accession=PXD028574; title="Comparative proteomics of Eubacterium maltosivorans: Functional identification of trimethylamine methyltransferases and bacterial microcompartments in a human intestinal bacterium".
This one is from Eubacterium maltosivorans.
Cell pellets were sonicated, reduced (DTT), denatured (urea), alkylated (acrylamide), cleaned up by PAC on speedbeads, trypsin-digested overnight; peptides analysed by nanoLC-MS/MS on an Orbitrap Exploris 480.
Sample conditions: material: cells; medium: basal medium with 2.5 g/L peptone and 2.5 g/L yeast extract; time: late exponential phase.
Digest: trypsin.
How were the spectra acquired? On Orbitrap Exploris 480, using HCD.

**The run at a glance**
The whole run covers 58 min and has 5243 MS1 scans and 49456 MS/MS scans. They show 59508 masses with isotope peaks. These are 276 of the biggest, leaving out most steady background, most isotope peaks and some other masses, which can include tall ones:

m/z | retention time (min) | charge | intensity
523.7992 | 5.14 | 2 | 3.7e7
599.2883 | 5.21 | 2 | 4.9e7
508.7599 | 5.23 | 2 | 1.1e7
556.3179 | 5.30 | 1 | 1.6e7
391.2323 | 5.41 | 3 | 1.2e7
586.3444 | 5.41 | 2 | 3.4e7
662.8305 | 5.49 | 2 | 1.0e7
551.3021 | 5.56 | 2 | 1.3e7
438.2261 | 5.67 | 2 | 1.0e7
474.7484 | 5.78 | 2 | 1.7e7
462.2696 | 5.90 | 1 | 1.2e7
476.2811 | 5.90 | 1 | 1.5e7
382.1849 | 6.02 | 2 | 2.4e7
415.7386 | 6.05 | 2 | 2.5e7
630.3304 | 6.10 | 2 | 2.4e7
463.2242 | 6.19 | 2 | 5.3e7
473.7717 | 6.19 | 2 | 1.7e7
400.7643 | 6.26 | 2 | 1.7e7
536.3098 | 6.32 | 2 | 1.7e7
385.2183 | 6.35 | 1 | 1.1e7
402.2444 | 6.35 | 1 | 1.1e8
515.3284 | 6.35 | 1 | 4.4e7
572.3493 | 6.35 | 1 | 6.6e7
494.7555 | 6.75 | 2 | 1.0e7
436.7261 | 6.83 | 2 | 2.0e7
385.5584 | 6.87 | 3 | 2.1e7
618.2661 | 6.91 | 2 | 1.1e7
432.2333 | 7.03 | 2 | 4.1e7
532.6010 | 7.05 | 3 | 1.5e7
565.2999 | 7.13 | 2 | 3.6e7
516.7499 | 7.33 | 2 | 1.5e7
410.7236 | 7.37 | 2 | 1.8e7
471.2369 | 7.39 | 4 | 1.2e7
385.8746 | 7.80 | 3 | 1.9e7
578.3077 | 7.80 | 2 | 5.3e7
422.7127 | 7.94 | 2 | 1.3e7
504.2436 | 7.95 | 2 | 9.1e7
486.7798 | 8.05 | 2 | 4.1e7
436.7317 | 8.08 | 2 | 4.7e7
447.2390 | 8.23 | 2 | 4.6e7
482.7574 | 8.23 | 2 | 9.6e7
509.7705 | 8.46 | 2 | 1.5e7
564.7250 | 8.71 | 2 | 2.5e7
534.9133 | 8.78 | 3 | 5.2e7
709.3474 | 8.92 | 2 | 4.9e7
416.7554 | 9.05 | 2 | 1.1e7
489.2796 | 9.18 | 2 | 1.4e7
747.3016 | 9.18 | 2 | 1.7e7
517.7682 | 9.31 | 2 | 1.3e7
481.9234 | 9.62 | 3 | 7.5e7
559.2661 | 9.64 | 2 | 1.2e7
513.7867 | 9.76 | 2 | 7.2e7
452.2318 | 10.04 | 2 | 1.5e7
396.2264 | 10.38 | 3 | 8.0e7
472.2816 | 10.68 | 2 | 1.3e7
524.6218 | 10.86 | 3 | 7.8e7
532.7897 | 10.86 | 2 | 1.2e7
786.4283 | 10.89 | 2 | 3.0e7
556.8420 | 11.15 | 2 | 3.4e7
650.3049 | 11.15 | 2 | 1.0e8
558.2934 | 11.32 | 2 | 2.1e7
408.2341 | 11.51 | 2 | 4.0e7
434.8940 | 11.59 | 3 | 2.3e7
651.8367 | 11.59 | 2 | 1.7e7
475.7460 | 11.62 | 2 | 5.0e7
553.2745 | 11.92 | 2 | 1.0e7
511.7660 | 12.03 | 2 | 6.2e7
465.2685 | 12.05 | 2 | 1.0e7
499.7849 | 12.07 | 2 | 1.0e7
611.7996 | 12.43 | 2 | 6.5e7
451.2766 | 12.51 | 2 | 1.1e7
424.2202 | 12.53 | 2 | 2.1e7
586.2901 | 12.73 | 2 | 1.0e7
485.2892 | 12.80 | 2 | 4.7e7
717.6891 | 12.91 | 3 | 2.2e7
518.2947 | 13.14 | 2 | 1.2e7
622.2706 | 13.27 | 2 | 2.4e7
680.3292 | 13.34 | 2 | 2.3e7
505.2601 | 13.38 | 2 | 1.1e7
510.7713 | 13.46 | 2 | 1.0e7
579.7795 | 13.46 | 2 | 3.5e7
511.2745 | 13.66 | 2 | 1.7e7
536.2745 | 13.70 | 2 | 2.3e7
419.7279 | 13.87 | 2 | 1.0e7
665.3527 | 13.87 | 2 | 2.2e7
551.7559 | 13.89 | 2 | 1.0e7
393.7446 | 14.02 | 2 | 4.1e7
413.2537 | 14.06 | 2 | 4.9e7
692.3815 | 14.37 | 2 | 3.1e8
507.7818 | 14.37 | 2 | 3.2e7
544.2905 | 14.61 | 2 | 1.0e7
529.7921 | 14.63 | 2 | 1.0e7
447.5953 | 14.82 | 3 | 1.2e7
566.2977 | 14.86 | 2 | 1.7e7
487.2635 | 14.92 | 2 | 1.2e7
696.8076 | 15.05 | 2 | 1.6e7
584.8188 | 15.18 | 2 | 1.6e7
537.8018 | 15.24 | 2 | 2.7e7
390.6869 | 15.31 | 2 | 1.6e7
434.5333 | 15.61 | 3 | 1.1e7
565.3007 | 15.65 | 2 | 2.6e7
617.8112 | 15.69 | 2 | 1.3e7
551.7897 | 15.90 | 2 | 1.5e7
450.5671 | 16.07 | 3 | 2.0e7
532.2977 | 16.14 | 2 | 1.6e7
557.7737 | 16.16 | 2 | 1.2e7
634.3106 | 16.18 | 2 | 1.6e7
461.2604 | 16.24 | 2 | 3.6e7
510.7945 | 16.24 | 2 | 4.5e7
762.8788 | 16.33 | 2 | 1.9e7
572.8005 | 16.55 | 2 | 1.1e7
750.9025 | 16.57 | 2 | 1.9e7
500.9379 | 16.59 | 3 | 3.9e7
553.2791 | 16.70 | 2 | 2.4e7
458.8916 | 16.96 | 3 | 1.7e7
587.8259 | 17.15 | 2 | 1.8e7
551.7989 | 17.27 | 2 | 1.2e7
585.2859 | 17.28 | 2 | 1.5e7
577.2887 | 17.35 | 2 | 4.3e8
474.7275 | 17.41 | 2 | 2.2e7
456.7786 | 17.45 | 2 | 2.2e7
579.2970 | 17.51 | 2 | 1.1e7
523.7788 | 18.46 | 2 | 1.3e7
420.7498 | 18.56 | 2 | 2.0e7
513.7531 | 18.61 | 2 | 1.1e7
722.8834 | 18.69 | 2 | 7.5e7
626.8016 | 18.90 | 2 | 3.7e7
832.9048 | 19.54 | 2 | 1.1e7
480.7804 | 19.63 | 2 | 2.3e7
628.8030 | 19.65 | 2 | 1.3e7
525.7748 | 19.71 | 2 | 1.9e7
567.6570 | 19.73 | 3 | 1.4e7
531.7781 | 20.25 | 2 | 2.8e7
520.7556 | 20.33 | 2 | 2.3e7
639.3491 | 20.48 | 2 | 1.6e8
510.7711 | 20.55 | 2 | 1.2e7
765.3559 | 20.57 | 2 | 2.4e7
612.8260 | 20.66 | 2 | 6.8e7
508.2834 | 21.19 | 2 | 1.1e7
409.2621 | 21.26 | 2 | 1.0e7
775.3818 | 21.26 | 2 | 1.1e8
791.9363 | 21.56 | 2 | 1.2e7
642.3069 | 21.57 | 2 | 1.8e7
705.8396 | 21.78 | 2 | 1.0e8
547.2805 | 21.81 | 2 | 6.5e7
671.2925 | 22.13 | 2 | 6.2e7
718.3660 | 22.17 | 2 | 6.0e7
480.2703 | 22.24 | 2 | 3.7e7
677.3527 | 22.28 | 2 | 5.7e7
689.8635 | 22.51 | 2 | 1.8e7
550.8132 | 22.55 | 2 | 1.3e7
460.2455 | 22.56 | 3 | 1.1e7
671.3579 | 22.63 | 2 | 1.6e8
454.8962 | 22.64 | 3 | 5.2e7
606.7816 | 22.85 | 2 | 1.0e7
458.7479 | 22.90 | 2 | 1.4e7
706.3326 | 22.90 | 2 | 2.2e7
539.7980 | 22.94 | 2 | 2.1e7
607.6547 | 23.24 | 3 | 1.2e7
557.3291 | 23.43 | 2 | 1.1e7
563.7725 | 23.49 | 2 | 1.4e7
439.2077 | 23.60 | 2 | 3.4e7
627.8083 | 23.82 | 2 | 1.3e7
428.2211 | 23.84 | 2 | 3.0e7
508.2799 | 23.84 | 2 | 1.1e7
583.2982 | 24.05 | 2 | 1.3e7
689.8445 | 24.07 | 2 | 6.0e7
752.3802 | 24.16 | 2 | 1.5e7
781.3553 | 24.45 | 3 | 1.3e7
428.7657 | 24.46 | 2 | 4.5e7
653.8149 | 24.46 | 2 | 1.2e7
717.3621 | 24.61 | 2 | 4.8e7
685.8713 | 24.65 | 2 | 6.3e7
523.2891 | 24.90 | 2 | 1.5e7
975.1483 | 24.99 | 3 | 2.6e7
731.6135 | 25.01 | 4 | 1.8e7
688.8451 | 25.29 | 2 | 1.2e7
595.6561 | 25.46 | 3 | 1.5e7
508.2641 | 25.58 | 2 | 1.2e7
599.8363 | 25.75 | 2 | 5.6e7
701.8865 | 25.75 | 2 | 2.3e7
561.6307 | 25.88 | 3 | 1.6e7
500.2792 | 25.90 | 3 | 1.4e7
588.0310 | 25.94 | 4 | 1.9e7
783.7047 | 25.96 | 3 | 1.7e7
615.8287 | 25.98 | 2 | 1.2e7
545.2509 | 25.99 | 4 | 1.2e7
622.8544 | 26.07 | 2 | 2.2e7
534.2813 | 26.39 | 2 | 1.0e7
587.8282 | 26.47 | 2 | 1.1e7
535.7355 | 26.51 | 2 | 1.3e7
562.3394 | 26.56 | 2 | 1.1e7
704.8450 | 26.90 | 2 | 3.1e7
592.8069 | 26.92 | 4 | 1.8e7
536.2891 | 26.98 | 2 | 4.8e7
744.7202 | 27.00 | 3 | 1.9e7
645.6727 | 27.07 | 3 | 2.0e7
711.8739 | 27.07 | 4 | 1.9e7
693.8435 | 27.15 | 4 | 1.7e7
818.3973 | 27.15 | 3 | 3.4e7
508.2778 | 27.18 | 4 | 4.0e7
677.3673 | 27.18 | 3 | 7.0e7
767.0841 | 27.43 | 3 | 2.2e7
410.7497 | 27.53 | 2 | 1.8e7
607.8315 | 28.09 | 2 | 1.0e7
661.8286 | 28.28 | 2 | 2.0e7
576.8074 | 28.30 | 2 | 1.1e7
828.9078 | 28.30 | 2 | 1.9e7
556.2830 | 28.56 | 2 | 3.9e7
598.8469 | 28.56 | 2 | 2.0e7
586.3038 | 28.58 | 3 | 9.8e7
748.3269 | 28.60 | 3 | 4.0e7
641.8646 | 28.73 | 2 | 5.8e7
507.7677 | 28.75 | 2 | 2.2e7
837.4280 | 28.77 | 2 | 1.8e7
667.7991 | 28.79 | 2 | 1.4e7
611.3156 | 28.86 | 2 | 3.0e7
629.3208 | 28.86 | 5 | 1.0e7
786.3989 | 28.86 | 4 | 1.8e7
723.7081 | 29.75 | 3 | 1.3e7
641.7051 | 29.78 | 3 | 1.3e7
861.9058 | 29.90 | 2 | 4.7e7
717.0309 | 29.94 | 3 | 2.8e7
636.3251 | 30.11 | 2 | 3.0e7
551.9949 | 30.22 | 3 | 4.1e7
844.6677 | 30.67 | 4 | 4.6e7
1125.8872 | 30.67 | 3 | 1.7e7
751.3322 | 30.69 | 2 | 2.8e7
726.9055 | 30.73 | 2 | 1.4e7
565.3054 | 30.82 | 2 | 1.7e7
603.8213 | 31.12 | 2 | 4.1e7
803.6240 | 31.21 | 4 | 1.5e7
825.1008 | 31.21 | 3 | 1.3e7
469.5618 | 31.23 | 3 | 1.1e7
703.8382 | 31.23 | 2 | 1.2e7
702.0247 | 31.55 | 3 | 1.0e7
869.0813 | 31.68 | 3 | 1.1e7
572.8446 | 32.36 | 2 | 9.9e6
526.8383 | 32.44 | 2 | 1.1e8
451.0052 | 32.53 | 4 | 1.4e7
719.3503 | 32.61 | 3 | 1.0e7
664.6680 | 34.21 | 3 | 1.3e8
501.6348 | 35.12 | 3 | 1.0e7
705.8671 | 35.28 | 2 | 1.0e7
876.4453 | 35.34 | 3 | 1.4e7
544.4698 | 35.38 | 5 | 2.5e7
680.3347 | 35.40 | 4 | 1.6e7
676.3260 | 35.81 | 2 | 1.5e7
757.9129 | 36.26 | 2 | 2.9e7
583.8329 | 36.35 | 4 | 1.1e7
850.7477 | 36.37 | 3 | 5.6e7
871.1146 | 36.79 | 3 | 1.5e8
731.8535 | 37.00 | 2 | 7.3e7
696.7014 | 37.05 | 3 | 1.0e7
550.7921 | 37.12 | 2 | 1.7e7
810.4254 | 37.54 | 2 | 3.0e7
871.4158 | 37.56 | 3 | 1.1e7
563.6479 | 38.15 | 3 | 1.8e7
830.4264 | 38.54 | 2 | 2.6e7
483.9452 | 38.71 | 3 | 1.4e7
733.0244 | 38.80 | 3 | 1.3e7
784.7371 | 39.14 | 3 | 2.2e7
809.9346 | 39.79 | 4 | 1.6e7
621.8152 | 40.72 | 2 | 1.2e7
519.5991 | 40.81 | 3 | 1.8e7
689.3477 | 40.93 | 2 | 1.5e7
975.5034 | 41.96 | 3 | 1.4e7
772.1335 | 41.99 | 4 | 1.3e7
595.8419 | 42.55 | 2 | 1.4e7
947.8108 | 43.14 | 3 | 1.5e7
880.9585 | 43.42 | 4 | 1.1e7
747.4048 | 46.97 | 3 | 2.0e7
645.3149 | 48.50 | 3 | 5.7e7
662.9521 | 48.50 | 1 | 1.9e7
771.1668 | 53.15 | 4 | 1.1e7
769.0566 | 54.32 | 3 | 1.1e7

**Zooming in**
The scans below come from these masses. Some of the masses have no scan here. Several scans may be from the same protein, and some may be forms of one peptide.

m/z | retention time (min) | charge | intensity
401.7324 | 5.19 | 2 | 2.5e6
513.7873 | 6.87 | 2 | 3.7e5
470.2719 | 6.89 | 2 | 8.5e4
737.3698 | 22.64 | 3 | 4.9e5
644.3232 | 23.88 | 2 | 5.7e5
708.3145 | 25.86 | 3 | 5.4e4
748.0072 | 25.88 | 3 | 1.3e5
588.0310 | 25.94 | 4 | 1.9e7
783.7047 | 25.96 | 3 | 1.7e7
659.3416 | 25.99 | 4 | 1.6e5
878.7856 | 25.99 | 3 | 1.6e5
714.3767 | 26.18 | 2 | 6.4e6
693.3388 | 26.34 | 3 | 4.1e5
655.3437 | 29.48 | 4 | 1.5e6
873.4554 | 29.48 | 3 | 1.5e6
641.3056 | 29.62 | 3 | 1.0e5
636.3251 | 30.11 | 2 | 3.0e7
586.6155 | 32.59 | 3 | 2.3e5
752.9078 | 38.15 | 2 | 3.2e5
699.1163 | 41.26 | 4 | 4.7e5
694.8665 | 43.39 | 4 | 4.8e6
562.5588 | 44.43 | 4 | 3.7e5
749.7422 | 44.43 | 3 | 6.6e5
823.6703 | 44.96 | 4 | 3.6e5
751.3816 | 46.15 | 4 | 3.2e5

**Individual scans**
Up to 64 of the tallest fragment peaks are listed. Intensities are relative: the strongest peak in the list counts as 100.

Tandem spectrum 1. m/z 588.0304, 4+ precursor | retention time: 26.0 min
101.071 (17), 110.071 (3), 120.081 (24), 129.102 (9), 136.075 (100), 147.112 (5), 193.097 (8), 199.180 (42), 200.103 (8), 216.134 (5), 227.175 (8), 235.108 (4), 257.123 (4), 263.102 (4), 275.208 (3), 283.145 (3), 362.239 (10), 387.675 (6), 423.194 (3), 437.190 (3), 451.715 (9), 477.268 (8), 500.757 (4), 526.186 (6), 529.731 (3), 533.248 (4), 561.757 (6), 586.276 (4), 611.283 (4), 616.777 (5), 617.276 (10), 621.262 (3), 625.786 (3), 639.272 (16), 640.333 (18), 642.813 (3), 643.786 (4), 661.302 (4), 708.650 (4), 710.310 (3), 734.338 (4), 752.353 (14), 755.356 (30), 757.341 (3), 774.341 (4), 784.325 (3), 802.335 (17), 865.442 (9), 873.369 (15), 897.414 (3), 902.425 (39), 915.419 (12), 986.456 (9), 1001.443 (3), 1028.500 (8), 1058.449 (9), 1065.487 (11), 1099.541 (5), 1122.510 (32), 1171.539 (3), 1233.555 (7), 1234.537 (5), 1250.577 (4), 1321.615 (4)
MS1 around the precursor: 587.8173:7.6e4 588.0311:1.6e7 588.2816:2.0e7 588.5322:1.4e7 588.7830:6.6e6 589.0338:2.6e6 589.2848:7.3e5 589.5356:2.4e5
Peak assignments:
  147.11 y(1) +K
  275.21 y(2) +K
  362.24 y(3) +S
  477.27 y(4) +D
  640.33 y(5) +Y
  755.36 y(6) +D
  902.43 y(7) +F
  451.72 y(7)++
  1065.49 y(8) +Y
  533.25 y(8)++
  1122.51 y(9) +G
  561.76 y(9)++
  1250.58 y(10) +Q
  625.79 y(10)++
  1321.62 y(11) +A
  661.30 y(11)++
  227.18 b(2) +II
  752.35 b(7)
  865.44 b(8) +L
  1028.50 b(9) +Y
  1099.54 b(10) +A
  642.81 b(12)++ +QG
  129.10 y(1)-H2O
  616.78 y(10)-H2O++
  617.28 y(10)-NH3++
  199.18 a(2)
  200.10 internal AQ
  216.13 internal SK
  235.11 internal YA
  257.12 internal AQG
  263.10 internal FD
  101.07 imm(Q)
  110.07 imm(H)
  120.08 imm(F)
  136.08 imm(Y)
Possible peptides:
* IIGDHTDLYAQGYFDYDSKK (confident)

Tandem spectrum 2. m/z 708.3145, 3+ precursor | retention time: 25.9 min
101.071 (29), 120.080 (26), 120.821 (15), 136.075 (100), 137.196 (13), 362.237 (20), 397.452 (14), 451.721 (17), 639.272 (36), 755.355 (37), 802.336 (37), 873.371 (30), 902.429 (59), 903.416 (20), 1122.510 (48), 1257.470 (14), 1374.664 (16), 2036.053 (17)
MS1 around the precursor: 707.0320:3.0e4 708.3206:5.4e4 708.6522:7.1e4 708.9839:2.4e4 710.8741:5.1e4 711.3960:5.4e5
Relative to scan 1, this peptide measures about 226.17 Da lighter. Shared peaks include scan 1's y(3), y(6), y(7), y(7)++ and y(9). Shifted by that mass: that scan's b(8) to 639.27 (b(6) here), b(9) to 802.34 (b(7) here), b(10) to 873.37 (b(8) here).
Peak assignments:
  362.24 y(3) +SKK
  755.36 y(6) +DYD
  902.43 y(7) +F
  451.72 y(7)++
  1122.51 y(9) +GY
  639.27 b(6)
  802.34 b(7) +Y
  873.37 b(8) +A
  101.07 imm(Q)
  120.08 imm(F)
  136.08 imm(Y)
Possible peptides:
* GDHTDLYAQGYFDYDSKK (probable)

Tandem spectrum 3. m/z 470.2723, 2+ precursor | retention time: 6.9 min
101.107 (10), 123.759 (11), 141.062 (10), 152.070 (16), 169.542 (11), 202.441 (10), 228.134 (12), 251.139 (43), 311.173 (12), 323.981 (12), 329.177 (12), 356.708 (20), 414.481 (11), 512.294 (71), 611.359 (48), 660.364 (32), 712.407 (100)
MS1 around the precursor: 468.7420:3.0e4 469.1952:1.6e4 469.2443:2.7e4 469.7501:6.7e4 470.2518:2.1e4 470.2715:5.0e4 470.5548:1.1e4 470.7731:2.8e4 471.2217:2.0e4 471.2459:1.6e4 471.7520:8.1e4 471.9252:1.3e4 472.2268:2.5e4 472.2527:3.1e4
Peak assignments:
  512.29 y(4)
  611.36 y(5) +V
  712.41 y(6) +T
  356.71 y(6)++
  228.13 b(3) +GGI
  329.18 b(4) +T
  311.17 b(4)-H2O
Possible peptides:
* GGITVSHLR (likely)

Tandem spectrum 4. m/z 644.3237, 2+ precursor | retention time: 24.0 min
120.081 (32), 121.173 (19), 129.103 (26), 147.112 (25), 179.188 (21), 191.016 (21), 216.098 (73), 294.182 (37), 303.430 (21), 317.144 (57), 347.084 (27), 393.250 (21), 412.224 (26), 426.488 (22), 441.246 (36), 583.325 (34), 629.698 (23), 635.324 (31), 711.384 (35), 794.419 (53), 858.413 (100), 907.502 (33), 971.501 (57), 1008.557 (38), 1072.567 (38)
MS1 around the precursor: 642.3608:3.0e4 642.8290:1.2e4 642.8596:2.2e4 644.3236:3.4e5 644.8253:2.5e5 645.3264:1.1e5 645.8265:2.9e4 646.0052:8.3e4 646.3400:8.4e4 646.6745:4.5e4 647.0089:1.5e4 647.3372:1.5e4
Peak assignments:
  147.11 y(1) +K
  294.18 y(2) +F
  441.25 y(3) +F
  583.33 y(5) +AA
  711.38 y(6) +Q
  858.41 y(7) +M(ox)
  971.50 y(8) +I
  1072.57 y(9) +T
  216.10 b(2) +TN
  317.14 b(3) +T
  129.10 y(1)-H2O
  794.42 y(7)-CH4SO
  907.50 y(8)-CH4SO
  1008.56 y(9)-CH4SO
  412.22 b(4)-H2O
  635.32 precursor-H2O++
  120.08 imm(F)
Possible peptides:
* TNTIM(ox)QAAFFK (confident)

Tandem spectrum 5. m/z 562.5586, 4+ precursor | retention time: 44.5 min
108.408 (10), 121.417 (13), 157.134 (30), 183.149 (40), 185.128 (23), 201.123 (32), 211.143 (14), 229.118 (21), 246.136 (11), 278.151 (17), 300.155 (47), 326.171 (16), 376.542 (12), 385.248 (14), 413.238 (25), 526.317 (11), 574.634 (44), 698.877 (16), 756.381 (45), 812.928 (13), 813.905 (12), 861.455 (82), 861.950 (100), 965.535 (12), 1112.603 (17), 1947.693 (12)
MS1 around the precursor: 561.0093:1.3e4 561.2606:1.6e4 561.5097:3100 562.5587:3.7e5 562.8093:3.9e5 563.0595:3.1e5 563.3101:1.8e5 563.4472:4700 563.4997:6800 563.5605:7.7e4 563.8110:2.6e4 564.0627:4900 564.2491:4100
Peak assignments:
  278.15 y(2) +MK
  698.88 y(12)++
  756.38 y(13)++ +D
  812.93 y(14)++ +I
  861.46 y(15)++ +P
  574.63 y(15)+++
  185.13 b(2) +LA
  300.16 b(3) +D
  413.24 b(4) +I
  526.32 b(5) +I
  965.54 y(17)-H2O++
  157.13 a(2)
  183.15 internal IP-CO
  201.12 internal DI-CO
  211.14 internal IP
  229.12 internal DI
  326.17 internal PID
  861.95 y(15)++ isotope
Possible peptides:
* LADIIPIDDAVKFMKEGIMK (probable)

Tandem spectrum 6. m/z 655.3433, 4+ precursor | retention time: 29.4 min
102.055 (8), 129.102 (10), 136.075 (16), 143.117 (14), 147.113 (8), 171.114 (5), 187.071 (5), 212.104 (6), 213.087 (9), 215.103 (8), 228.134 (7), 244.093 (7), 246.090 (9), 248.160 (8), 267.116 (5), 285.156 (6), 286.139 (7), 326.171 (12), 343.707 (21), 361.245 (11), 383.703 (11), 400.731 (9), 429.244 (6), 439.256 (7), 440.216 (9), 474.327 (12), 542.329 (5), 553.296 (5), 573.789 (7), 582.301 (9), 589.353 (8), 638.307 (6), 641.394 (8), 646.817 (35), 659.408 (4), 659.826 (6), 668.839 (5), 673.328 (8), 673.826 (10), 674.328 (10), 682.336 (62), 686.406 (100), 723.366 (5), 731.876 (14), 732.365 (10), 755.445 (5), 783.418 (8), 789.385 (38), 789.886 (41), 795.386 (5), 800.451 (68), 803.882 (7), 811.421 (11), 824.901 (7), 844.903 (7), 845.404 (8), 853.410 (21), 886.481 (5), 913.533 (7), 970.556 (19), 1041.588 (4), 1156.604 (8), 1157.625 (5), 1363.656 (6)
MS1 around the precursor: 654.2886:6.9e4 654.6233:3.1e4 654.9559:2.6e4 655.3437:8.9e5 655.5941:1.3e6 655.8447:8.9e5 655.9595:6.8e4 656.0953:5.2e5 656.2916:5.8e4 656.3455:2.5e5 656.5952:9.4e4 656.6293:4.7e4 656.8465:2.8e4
Peak assignments:
  147.11 y(1) +K
  248.16 y(2) +T
  361.25 y(3) +L
  474.33 y(4) +I
  589.35 y(5) +D
  686.41 y(6) +P
  343.71 y(6)++
  800.45 y(7) +N
  400.73 y(7)++
  913.53 y(8) +I
  970.56 y(9) +G
  1041.59 y(10) +A
  1156.60 y(11) +D
  429.24 b(4)
  542.33 b(5) +I
  641.39 b(6) +V
  755.45 b(7) +N
  886.48 b(8) +M
  582.30 b(10)++ +NY
  646.82 b(11)++ +E
  1363.66 b(12) +A
  682.34 b(12)++
  731.88 b(13)++ +V
  789.39 b(14)++ +D
  824.90 b(15)++ +A
  853.41 b(16)++ +G
  129.10 y(1)-H2O
  783.42 y(7)-NH3
  573.79 b(10)-NH3++
  638.31 b(11)-NH3++
  673.33 b(12)-H2O++
  673.83 b(12)-NH3++
  723.37 b(13)-NH3++
  844.90 b(16)-NH3++
  143.12 internal AV-CO
  171.11 internal AV
  187.07 internal DA
  212.10 internal NP
  213.09 internal PD
  215.10 internal VD
  228.13 internal IN
  244.09 internal DAG
  246.09 internal NM
  285.16 internal GIN
  286.14 internal AVD
  326.17 internal PDI
  439.26 internal PDIL
  440.22 internal INPD
  102.06 imm(E)
  136.08 imm(Y)
  674.33 b(12)-NH3++ isotope
  789.89 b(14)++ isotope
  845.40 b(16)-NH3++ isotope
Possible peptides:
* KGDKIVNMNYEAVDAGINPDILTK (confident)

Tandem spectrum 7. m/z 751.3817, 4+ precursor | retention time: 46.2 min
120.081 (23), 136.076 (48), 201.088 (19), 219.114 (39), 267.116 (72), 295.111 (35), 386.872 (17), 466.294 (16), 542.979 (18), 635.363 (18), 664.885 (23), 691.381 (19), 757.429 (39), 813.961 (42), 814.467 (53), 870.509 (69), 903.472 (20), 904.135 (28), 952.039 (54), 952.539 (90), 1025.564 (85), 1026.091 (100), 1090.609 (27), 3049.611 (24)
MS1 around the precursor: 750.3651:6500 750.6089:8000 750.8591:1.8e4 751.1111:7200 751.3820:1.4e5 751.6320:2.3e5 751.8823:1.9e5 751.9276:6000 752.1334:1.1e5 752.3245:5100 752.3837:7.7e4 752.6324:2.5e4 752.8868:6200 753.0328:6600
Peak assignments:
  664.89 y(12)++
  757.43 y(14)++ +NA
  813.96 y(15)++ +I
  542.98 y(15)+++
  870.51 y(16)++ +I
  952.04 y(17)++ +Y
  1025.56 y(18)++ +F
  903.47 y(24)+++
  295.11 b(2) +YM
  267.12 a(2)
  201.09 internal AE
  120.08 imm(F)
  136.08 imm(Y)
  814.47 y(15)++ isotope
  952.54 y(17)++ isotope
Possible peptides:
* YMAENDTQFYIINATKVAEEIGLGRR (probable)

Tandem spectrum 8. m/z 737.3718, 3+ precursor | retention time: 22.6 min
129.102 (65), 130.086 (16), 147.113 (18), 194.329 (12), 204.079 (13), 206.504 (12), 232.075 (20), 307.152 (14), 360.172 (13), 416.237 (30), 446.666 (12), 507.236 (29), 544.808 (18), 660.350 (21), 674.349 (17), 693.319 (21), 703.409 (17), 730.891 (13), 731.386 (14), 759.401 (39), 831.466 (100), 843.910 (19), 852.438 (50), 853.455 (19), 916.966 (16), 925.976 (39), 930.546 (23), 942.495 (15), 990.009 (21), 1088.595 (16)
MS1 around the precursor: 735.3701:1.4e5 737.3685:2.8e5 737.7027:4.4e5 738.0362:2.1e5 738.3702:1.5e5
Peak assignments:
  147.11 y(1) +K
  703.41 y(6)
  831.47 y(8) +GA
  416.24 y(8)++
  930.55 y(9) +V
  1088.60 y(11) +GT
  544.81 y(11)++
  674.35 y(14)++ +GSD
  730.89 y(15)++ +L
  759.40 y(16)++ +G
  852.44 y(17)++ +W
  925.98 y(18)++ +F
  990.01 y(19)++ +K
  660.35 y(19)+++
  232.08 b(2) +GC(pam)
  360.17 b(3) +K
  507.24 b(4) +F
  693.32 b(5) +W
  129.10 y(1)-H2O
  130.09 y(1)-NH3
  916.97 y(18)-H2O++
  204.08 a(2)
Possible peptides:
* GC(pam)KFWGLGSDGTVGANKNSIK (likely)

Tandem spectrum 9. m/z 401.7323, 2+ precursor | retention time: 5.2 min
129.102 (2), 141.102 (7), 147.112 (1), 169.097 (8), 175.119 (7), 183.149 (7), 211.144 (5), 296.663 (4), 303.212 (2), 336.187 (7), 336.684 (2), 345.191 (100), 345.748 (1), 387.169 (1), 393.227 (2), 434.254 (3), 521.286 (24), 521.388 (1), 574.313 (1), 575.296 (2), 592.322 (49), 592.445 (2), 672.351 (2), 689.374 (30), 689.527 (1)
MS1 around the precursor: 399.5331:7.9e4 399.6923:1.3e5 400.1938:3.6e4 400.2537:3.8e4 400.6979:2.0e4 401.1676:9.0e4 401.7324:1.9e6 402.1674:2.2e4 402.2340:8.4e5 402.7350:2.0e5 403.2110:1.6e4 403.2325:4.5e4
Peak assignments:
  175.12 y(1) +R
  303.21 y(2) +K
  434.25 y(3) +M
  521.29 y(4) +S
  592.32 y(5) +A
  296.66 y(5)++
  689.37 y(6) +P
  345.19 y(6)++
  211.14 b(2) +LP
  574.31 y(5)-H2O
  575.30 y(5)-NH3
  672.35 y(6)-NH3
  336.19 y(6)-H2O++
  183.15 a(2)
  141.10 internal PA-CO
  169.10 internal PA
  387.17 internal PASM
Possible peptides:
* LPASMKR (confident)

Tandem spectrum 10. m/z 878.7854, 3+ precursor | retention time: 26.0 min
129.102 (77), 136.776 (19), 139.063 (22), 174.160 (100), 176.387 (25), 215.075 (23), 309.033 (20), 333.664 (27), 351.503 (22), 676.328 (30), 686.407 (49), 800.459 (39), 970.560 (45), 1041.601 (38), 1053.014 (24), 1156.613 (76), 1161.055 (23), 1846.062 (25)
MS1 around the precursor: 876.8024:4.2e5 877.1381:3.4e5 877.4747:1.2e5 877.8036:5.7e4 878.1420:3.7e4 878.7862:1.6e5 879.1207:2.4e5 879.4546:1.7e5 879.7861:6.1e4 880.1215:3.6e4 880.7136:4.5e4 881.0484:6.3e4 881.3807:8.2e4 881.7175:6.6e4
Against scan 6, the neutral mass is about 15.99 Da heavier. Recurring here: scan 6's y(6), y(7), y(9), y(10) and y(11).
Peak assignments:
  686.41 y(6)
  800.46 y(7) +N
  970.56 y(9) +GI
  1041.60 y(10) +A
  1156.61 y(11) +D
  129.10 y(1)-H2O
Possible peptides:
* KGDKIVNM(ox)NYEAVDAGINPDILTK (possible)

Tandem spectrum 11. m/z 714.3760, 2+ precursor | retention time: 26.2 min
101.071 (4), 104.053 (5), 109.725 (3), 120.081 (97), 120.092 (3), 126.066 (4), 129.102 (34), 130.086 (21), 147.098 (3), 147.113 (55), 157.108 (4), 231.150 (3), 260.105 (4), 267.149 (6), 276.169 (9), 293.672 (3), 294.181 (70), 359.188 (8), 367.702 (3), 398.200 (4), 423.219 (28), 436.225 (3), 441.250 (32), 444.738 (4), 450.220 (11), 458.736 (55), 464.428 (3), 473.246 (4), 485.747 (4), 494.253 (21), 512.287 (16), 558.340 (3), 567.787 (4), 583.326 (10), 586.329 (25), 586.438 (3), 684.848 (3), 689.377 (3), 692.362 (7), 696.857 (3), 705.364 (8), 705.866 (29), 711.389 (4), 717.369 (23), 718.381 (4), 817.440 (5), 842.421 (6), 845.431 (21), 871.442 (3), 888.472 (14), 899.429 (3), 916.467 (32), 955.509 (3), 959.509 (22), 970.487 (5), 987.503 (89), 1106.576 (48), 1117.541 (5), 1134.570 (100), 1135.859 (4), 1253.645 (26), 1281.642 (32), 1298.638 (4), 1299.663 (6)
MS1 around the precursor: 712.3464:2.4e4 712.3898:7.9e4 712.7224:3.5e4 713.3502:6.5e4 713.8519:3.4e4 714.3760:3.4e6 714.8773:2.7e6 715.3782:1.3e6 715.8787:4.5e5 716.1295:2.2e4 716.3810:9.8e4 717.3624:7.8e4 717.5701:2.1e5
Relative to scan 4, the neutral mass is about 140.10 Da heavier. Recurring here: that scan's y(1), y(2), y(3), y(5) and y(6).
Peak assignments:
  147.11 y(1) +K
  294.18 y(2) +F
  441.25 y(3) +F
  512.29 y(4) +A
  583.33 y(5) +A
  711.39 y(6) +Q
  842.42 y(7) +M
  955.51 y(8) +I
  473.25 b(4)
  586.33 b(5) +I
  717.37 b(6) +M
  359.19 b(6)++
  845.43 b(7) +Q
  423.22 b(7)++
  916.47 b(8) +A
  458.74 b(8)++
  987.50 b(9) +A
  494.25 b(9)++
  1134.57 b(10) +F
  567.79 b(10)++
  1281.64 b(11) +F
  129.10 y(1)-H2O
  130.09 y(1)-NH3
  276.17 y(2)-H2O
  1253.65 y(11)-H2O
  899.43 b(8)-NH3
  450.22 b(8)-NH3++
  485.75 b(9)-NH3++
  1117.54 b(10)-NH3
  689.38 a(6)
  888.47 a(8)
  959.51 a(9)
  1106.58 a(10)
  705.36 precursor-H2O++
  705.87 precursor-NH3++
  260.11 internal MQ
  101.07 imm(Q)
  104.05 imm(M)
  120.08 imm(F)
Possible peptides:
* RTNTIMQAAFFK (confident)

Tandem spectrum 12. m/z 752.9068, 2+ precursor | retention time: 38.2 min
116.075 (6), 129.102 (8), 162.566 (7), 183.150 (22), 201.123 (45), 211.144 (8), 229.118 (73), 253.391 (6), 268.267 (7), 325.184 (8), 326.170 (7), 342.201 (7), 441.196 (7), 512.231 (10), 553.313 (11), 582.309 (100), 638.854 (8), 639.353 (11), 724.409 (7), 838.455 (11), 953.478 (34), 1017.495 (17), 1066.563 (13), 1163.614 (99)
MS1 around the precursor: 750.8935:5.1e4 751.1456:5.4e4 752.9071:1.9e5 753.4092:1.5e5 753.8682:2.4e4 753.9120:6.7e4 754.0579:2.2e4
Peak assignments:
  553.31 y(4)
  838.46 y(7) +DAV
  953.48 y(8) +D
  1066.56 y(9) +I
  1163.61 y(10) +P
  582.31 y(10)++
  638.85 y(11)++ +I
  229.12 b(2) +DI
  342.20 b(3) +I
  129.10 y(1)-H2O
  201.12 a(2)
  183.15 internal IP-CO
  211.14 internal IP
  326.17 internal PID
  441.20 internal PIDD
  639.35 y(11)++ isotope
Possible peptides:
* DIIPIDDAVKFMK (confident)

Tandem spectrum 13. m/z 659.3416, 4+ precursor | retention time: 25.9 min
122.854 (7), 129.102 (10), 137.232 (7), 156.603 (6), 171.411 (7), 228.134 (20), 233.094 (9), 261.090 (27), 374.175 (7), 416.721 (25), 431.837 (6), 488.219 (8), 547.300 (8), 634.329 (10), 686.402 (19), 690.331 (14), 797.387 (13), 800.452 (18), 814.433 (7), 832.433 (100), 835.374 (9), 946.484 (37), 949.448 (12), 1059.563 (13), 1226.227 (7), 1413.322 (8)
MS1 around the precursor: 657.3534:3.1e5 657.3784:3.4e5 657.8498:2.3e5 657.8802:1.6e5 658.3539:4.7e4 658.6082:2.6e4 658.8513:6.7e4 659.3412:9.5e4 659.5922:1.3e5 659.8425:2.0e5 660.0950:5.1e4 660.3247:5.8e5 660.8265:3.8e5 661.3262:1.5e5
Against scan 6, this peptide measures about 15.99 Da heavier. The peaks in common include that scan's y(6) and y(7). Moved by the same mass, divided by the ion's charge: scan 6's b(12)++ to 690.33, b(14)++ to 797.39.
Peak assignments:
  686.40 y(6)
  800.45 y(7) +N
  690.33 b(12)++
  797.39 b(14)++ +VD
  129.10 y(1)-H2O
Possible peptides:
* KGDKIVNM(ox)NYEAVDAGINPDILTK (possible)
Apparently also in the isolation window: EMLNPTSAIMGR, 2+, precursor 660.33. Ions: b(2) 261.09, b(3) 374.18, b(4) 488.22, y(5) 547.30, y(8) 832.43, y(9) 946.48, y(10) 1059.56

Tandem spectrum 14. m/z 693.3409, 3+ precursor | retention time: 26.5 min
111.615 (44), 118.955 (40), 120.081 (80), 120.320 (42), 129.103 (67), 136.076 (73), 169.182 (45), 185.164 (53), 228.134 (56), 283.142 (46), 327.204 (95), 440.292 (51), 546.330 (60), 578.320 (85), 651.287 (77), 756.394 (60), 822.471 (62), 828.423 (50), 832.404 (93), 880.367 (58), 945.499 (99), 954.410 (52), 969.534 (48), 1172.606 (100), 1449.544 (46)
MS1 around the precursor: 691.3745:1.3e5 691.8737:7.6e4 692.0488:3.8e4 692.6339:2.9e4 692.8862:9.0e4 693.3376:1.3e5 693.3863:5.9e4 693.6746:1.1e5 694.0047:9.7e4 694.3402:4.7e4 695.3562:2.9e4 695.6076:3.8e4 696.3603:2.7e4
Peak assignments:
  546.33 y(5)
  822.47 y(7) +YI
  969.53 y(8) +F
  651.29 b(5)
  880.37 b(7) +ND
  129.10 y(1)-H2O
  120.08 imm(F)
  136.08 imm(Y)
Possible peptides:
* RYMAENDTQFYIINATK (probable)

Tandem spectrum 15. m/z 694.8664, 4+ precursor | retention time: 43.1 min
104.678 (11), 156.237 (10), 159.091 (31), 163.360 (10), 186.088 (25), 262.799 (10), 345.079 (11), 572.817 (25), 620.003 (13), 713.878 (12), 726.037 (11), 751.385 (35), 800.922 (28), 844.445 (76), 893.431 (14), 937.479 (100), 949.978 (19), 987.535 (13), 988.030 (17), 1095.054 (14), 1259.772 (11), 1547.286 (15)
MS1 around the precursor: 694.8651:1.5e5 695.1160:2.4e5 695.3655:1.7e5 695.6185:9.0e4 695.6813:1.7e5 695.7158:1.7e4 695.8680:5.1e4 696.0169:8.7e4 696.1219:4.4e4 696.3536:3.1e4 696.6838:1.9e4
Peak assignments:
  572.82 y(10)++
  751.39 y(13)++ +DEL
  800.92 y(14)++ +V
  844.45 y(15)++ +S
  937.48 y(16)++ +W
  159.09 imm(W)
Possible peptides:
* GGTFLLNTVWSVDELGERLPASMKR (possible)

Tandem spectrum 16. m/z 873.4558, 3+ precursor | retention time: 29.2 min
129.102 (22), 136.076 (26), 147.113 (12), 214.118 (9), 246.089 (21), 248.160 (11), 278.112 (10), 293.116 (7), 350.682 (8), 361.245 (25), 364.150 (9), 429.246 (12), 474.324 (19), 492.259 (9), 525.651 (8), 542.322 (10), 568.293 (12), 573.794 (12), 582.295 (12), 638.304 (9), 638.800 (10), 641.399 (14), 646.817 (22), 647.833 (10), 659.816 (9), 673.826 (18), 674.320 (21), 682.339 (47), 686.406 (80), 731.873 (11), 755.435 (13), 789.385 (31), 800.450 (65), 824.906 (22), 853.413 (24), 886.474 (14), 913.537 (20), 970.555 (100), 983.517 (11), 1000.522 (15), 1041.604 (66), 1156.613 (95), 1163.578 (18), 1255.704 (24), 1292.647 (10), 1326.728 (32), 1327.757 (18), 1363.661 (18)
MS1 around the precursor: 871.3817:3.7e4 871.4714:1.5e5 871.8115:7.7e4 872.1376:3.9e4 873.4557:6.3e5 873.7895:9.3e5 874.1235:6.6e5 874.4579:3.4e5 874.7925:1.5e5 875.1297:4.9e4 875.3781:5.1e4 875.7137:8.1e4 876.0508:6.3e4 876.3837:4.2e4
The same neutral mass as scan 6, in a different charge state and at about the same time. Shared peaks include that scan's y(3), y(4), y(6), y(7), y(8), y(9), y(10) and y(11).
Peak assignments:
  147.11 y(1) +K
  248.16 y(2) +T
  361.25 y(3) +L
  474.32 y(4) +I
  686.41 y(6) +PD
  800.45 y(7) +N
  913.54 y(8) +I
  970.56 y(9) +G
  1041.60 y(10) +A
  1156.61 y(11) +D
  1255.70 y(12) +V
  1326.73 y(13) +A
  429.25 b(4)
  542.32 b(5) +I
  641.40 b(6) +V
  755.44 b(7) +N
  886.47 b(8) +M
  1000.52 b(9) +N
  1163.58 b(10) +Y
  582.30 b(10)++
  1292.65 b(11) +E
  646.82 b(11)++
  1363.66 b(12) +A
  682.34 b(12)++
  731.87 b(13)++ +V
  789.39 b(14)++ +D
  824.91 b(15)++ +A
  853.41 b(16)++ +G
  129.10 y(1)-H2O
  492.26 b(9)-NH3++
  573.79 b(10)-NH3++
  638.30 b(11)-NH3++
  673.83 b(12)-NH3++
  214.12 internal VN
  246.09 internal NM
  278.11 internal NY
  364.15 internal YEA
  136.08 imm(Y)
  638.80 b(11)-NH3++ isotope
Possible peptides:
* KGDKIVNMNYEAVDAGINPDILTK (confident)

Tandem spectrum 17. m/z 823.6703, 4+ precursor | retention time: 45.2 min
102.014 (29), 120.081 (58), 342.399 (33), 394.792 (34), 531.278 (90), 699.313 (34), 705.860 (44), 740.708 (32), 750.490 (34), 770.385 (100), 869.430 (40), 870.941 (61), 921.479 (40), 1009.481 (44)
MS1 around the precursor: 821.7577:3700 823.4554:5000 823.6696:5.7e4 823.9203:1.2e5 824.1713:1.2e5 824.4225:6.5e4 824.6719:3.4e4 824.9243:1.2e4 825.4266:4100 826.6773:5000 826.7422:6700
Peak assignments:
  531.28 y(5)
  705.86 y(13)++
  770.39 y(14)++ +E
  120.08 imm(F)
Possible peptides:
* DKFTIGIVDDVTFTSLEVTDNIHTVPEGTK (possible)

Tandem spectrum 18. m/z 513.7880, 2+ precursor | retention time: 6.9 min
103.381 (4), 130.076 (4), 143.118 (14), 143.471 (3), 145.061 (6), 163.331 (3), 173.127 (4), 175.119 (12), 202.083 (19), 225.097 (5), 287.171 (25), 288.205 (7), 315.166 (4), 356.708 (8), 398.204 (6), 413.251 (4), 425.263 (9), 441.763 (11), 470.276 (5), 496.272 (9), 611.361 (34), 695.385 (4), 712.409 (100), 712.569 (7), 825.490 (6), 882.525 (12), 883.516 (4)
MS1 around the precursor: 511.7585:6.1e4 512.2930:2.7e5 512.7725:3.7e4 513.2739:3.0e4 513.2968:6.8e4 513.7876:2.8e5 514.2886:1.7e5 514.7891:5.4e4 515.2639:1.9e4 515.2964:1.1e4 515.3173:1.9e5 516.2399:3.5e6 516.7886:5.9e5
Peak assignments:
  175.12 y(1) +R
  288.21 y(2) +L
  425.26 y(3) +H
  611.36 y(5) +VS
  712.41 y(6) +T
  356.71 y(6)++
  825.49 y(7) +I
  413.25 y(7)++
  882.53 y(8) +G
  441.76 y(8)++
  470.28 y(9)++ +G
  145.06 b(2) +SG
  202.08 b(3) +G
  315.17 b(4) +I
  695.39 y(6)-NH3
  398.20 b(5)-H2O
  287.17 a(4)
  225.10 internal SH
Possible peptides:
* SGGITVSHLR (confident)

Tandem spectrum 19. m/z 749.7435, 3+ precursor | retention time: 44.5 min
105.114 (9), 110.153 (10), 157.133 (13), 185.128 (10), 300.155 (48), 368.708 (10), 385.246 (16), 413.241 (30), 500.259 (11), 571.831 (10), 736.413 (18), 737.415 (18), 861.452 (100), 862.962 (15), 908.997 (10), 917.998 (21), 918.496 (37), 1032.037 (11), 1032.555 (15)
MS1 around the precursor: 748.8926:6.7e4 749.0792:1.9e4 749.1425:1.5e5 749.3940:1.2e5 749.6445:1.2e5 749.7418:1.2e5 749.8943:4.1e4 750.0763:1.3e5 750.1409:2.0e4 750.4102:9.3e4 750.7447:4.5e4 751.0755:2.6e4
The same neutral mass as scan 5, in a different charge state and at about the same time. Shared peaks include scan 5's b(2), b(3), b(4) and y(15)++.
Peak assignments:
  861.45 y(15)++
  918.00 y(16)++ +I
  1032.04 y(18)++ +DI
  185.13 b(2) +LA
  300.16 b(3) +D
  413.24 b(4) +I
  909.00 y(16)-H2O++
  157.13 a(2)
  385.25 a(4)
  918.50 y(16)++ isotope
Possible peptides:
* LADIIPIDDAVKFMKEGIMK (possible)

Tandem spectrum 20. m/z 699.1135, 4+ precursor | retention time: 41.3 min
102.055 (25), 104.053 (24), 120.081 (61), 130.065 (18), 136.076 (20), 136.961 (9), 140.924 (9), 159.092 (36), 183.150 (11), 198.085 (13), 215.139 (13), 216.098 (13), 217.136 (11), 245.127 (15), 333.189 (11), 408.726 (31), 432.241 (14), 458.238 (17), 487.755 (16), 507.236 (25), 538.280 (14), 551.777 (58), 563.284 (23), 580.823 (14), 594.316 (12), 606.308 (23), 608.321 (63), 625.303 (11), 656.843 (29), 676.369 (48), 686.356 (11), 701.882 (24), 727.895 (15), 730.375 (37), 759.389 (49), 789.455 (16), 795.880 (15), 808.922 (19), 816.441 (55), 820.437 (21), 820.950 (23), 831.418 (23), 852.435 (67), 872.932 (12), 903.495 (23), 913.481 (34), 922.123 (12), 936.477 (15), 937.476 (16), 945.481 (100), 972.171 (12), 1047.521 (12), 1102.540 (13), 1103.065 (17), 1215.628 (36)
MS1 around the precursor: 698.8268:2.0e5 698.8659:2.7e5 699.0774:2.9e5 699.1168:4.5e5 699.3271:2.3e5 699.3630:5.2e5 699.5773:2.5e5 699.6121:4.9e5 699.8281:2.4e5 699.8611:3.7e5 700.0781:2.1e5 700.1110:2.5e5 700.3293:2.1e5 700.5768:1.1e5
Peak assignments:
  608.32 y(5)
  580.82 y(10)++
  701.88 y(12)++ +EL
  759.39 y(13)++ +D
  808.92 y(14)++ +V
  852.44 y(15)++ +S
  945.48 y(16)++ +W
  1102.54 y(19)++ +NTV
  1215.63 y(21)++ +LL
  216.10 b(3) +GGT
  903.50 b(9)
  432.24 y(3)-H2O
  820.44 y(15)-CH4SO++
  913.48 y(16)-CH4SO++
  936.48 y(16)-H2O++
  198.09 b(3)-H2O
  458.24 b(5)-H2O
  686.36 b(7)-NH3
  102.06 imm(E)
  104.05 imm(M)
  120.08 imm(F)
  159.09 imm(W)
Possible peptides:
* GGTFLLNTVWSVDELGERLPASM(ox)KR picked at isotope +1 (likely)
* GGTFLLN(deam)TVWSVDELGERLPASM(ox)KR (unlikely)

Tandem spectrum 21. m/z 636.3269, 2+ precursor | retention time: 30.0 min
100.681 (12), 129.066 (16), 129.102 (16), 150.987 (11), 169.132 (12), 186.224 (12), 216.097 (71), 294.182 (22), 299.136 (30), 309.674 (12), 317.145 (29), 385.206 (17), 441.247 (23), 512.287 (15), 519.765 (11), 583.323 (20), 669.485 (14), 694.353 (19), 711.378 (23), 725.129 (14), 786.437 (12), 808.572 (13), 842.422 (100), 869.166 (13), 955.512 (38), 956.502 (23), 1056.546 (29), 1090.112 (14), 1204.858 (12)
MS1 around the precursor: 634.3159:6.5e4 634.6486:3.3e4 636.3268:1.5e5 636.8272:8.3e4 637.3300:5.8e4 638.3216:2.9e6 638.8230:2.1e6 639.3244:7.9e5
Compared with scan 4, this peptide measures about 15.99 Da lighter. Recurring here: that scan's b(2), b(3), y(2), y(3), y(5) and y(6). Moved by the same mass: scan 4's y(7) to 842.42, y(8) to 955.51.
Peak assignments:
  294.18 y(2) +FK
  441.25 y(3) +F
  512.29 y(4) +A
  583.32 y(5) +A
  711.38 y(6) +Q
  842.42 y(7) +M
  955.51 y(8) +I
  1056.55 y(9) +T
  216.10 b(2) +TN
  317.15 b(3) +T
  129.10 y(1)-H2O
  694.35 y(6)-NH3
  519.77 y(9)-H2O++
  299.14 b(3)-H2O
Possible peptides:
* TNTIMQAAFFK (confident)

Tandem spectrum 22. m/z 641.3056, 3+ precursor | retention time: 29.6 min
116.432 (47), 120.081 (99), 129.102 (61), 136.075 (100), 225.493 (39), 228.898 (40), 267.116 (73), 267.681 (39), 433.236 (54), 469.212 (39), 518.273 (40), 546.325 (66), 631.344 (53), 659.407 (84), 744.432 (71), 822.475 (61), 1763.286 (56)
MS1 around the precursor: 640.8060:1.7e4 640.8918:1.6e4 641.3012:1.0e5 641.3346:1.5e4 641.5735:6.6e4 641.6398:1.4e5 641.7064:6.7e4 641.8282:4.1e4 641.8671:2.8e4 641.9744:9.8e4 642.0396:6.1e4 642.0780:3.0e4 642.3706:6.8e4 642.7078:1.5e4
Peak assignments:
  433.24 y(4)
  546.33 y(5) +I
  659.41 y(6) +I
  822.48 y(7) +Y
  129.10 y(1)-H2O
  267.12 a(2)
  120.08 imm(F)
  136.08 imm(Y)
Possible peptides:
* YMAENDTQFYIINATK (probable)

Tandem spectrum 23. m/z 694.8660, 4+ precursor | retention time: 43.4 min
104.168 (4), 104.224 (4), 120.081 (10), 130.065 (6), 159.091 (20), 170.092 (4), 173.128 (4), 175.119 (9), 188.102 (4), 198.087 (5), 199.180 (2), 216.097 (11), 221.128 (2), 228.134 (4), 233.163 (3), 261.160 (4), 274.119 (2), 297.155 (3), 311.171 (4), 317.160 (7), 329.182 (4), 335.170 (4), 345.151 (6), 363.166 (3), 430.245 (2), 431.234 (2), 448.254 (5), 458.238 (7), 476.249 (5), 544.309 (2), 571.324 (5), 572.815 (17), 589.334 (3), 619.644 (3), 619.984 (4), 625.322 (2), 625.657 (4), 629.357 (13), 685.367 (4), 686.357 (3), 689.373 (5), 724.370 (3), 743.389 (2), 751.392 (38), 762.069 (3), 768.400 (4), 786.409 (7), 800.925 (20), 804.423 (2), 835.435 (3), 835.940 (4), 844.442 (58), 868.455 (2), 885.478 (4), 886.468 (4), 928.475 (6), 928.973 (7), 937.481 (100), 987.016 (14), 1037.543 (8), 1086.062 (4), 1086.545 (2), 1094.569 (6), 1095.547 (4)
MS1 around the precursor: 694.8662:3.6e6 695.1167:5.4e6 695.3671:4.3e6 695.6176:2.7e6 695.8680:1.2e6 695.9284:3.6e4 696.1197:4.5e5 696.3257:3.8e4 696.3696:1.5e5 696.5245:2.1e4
Peak assignments:
  175.12 y(1) +R
  689.37 y(6)
  544.31 y(9)++ +ERL
  572.82 y(10)++ +G
  629.36 y(11)++ +L
  751.39 y(13)++ +DE
  800.93 y(14)++ +V
  844.44 y(15)++ +S
  937.48 y(16)++ +W
  625.32 y(16)+++
  987.02 y(17)++ +V
  1037.54 y(18)++ +T
  1094.57 y(19)++ +N
  216.10 b(3) +GGT
  363.17 b(4) +F
  476.25 b(5) +L
  589.33 b(6) +L
  804.42 b(8) +NT
  835.44 y(15)-H2O++
  928.48 y(16)-H2O++
  928.97 y(16)-NH3++
  198.09 b(3)-H2O
  458.24 b(5)-H2O
  571.32 b(6)-H2O
  685.37 b(7)-H2O
  786.41 b(8)-H2O
  885.48 b(9)-H2O
  886.47 b(9)-NH3
  188.10 a(3)
  335.17 a(4)
  448.25 a(5)
  228.13 internal LN
  233.16 internal FL-CO
  261.16 internal FL
  274.12 internal WS
  311.17 internal LNT-H2O
  329.18 internal LNT
  120.08 imm(F)
  159.09 imm(W)
  625.66 y(16)+++ isotope
  835.94 y(15)-H2O++ isotope
Possible peptides:
* GGTFLLNTVWSVDELGERLPASMKR (confident)

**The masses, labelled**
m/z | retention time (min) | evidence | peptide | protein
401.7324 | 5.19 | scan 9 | LPASMKR | nifJ
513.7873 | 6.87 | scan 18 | SGGITVSHLR | nifJ
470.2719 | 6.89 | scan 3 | GGITVSHLR (uncertain) | nifJ, if the peptide is right
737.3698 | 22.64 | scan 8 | GC(pam)KFWGLGSDGTVGANKNSIK (uncertain) | nifJ, if the peptide is right
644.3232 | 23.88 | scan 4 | TNTIM(ox)QAAFFK | nifJ
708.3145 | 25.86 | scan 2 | GDHTDLYAQGYFDYDSKK | nifJ
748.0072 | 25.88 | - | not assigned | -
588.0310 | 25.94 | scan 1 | IIGDHTDLYAQGYFDYDSKK | nifJ
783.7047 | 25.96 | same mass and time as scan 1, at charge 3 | IIGDHTDLYAQGYFDYDSKK | nifJ
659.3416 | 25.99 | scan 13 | KGDKIVNM(ox)NYEAVDAGINPDILTK (uncertain) | nifJ, if the peptide is right
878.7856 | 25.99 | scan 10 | KGDKIVNM(ox)NYEAVDAGINPDILTK (uncertain) | nifJ, if the peptide is right
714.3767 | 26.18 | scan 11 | RTNTIMQAAFFK | nifJ
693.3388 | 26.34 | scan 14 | RYMAENDTQFYIINATK | nifJ
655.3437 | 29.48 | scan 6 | KGDKIVNMNYEAVDAGINPDILTK | nifJ
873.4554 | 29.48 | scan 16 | KGDKIVNMNYEAVDAGINPDILTK | nifJ
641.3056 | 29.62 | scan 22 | YMAENDTQFYIINATK | nifJ
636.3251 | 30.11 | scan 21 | TNTIMQAAFFK | nifJ
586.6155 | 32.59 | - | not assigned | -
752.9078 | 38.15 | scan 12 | DIIPIDDAVKFMK | nifJ
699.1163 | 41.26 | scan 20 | GGTFLLNTVWSVDELGERLPASM(ox)KR picked at isotope +1 (uncertain) | nifJ
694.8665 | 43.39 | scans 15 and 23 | GGTFLLNTVWSVDELGERLPASMKR | nifJ
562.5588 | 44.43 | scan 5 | LADIIPIDDAVKFMKEGIMK | nifJ
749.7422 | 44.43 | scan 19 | LADIIPIDDAVKFMKEGIMK (uncertain) | nifJ, if the peptide is right
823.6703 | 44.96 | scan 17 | DKFTIGIVDDVTFTSLEVTDNIHTVPEGTK (uncertain) | nifJ, if the peptide is right
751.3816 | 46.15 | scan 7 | YMAENDTQFYIINATKVAEEIGLGRR | nifJ

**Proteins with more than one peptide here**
- Scans 1, 2, 4, 5, 6, 7, 9, 11, 12, 14, 16, 18, 20, 21, 22 and 23: 13 peptides of Pyruvate:ferredoxin oxidoreductase (nifJ, A0A4P9C5U9). These scans cover residues 439-468, 506-587 and 592-615 of its 1178 residues. Scans 3, 8, 10, 13, 15, 17 and 19 may belong here too.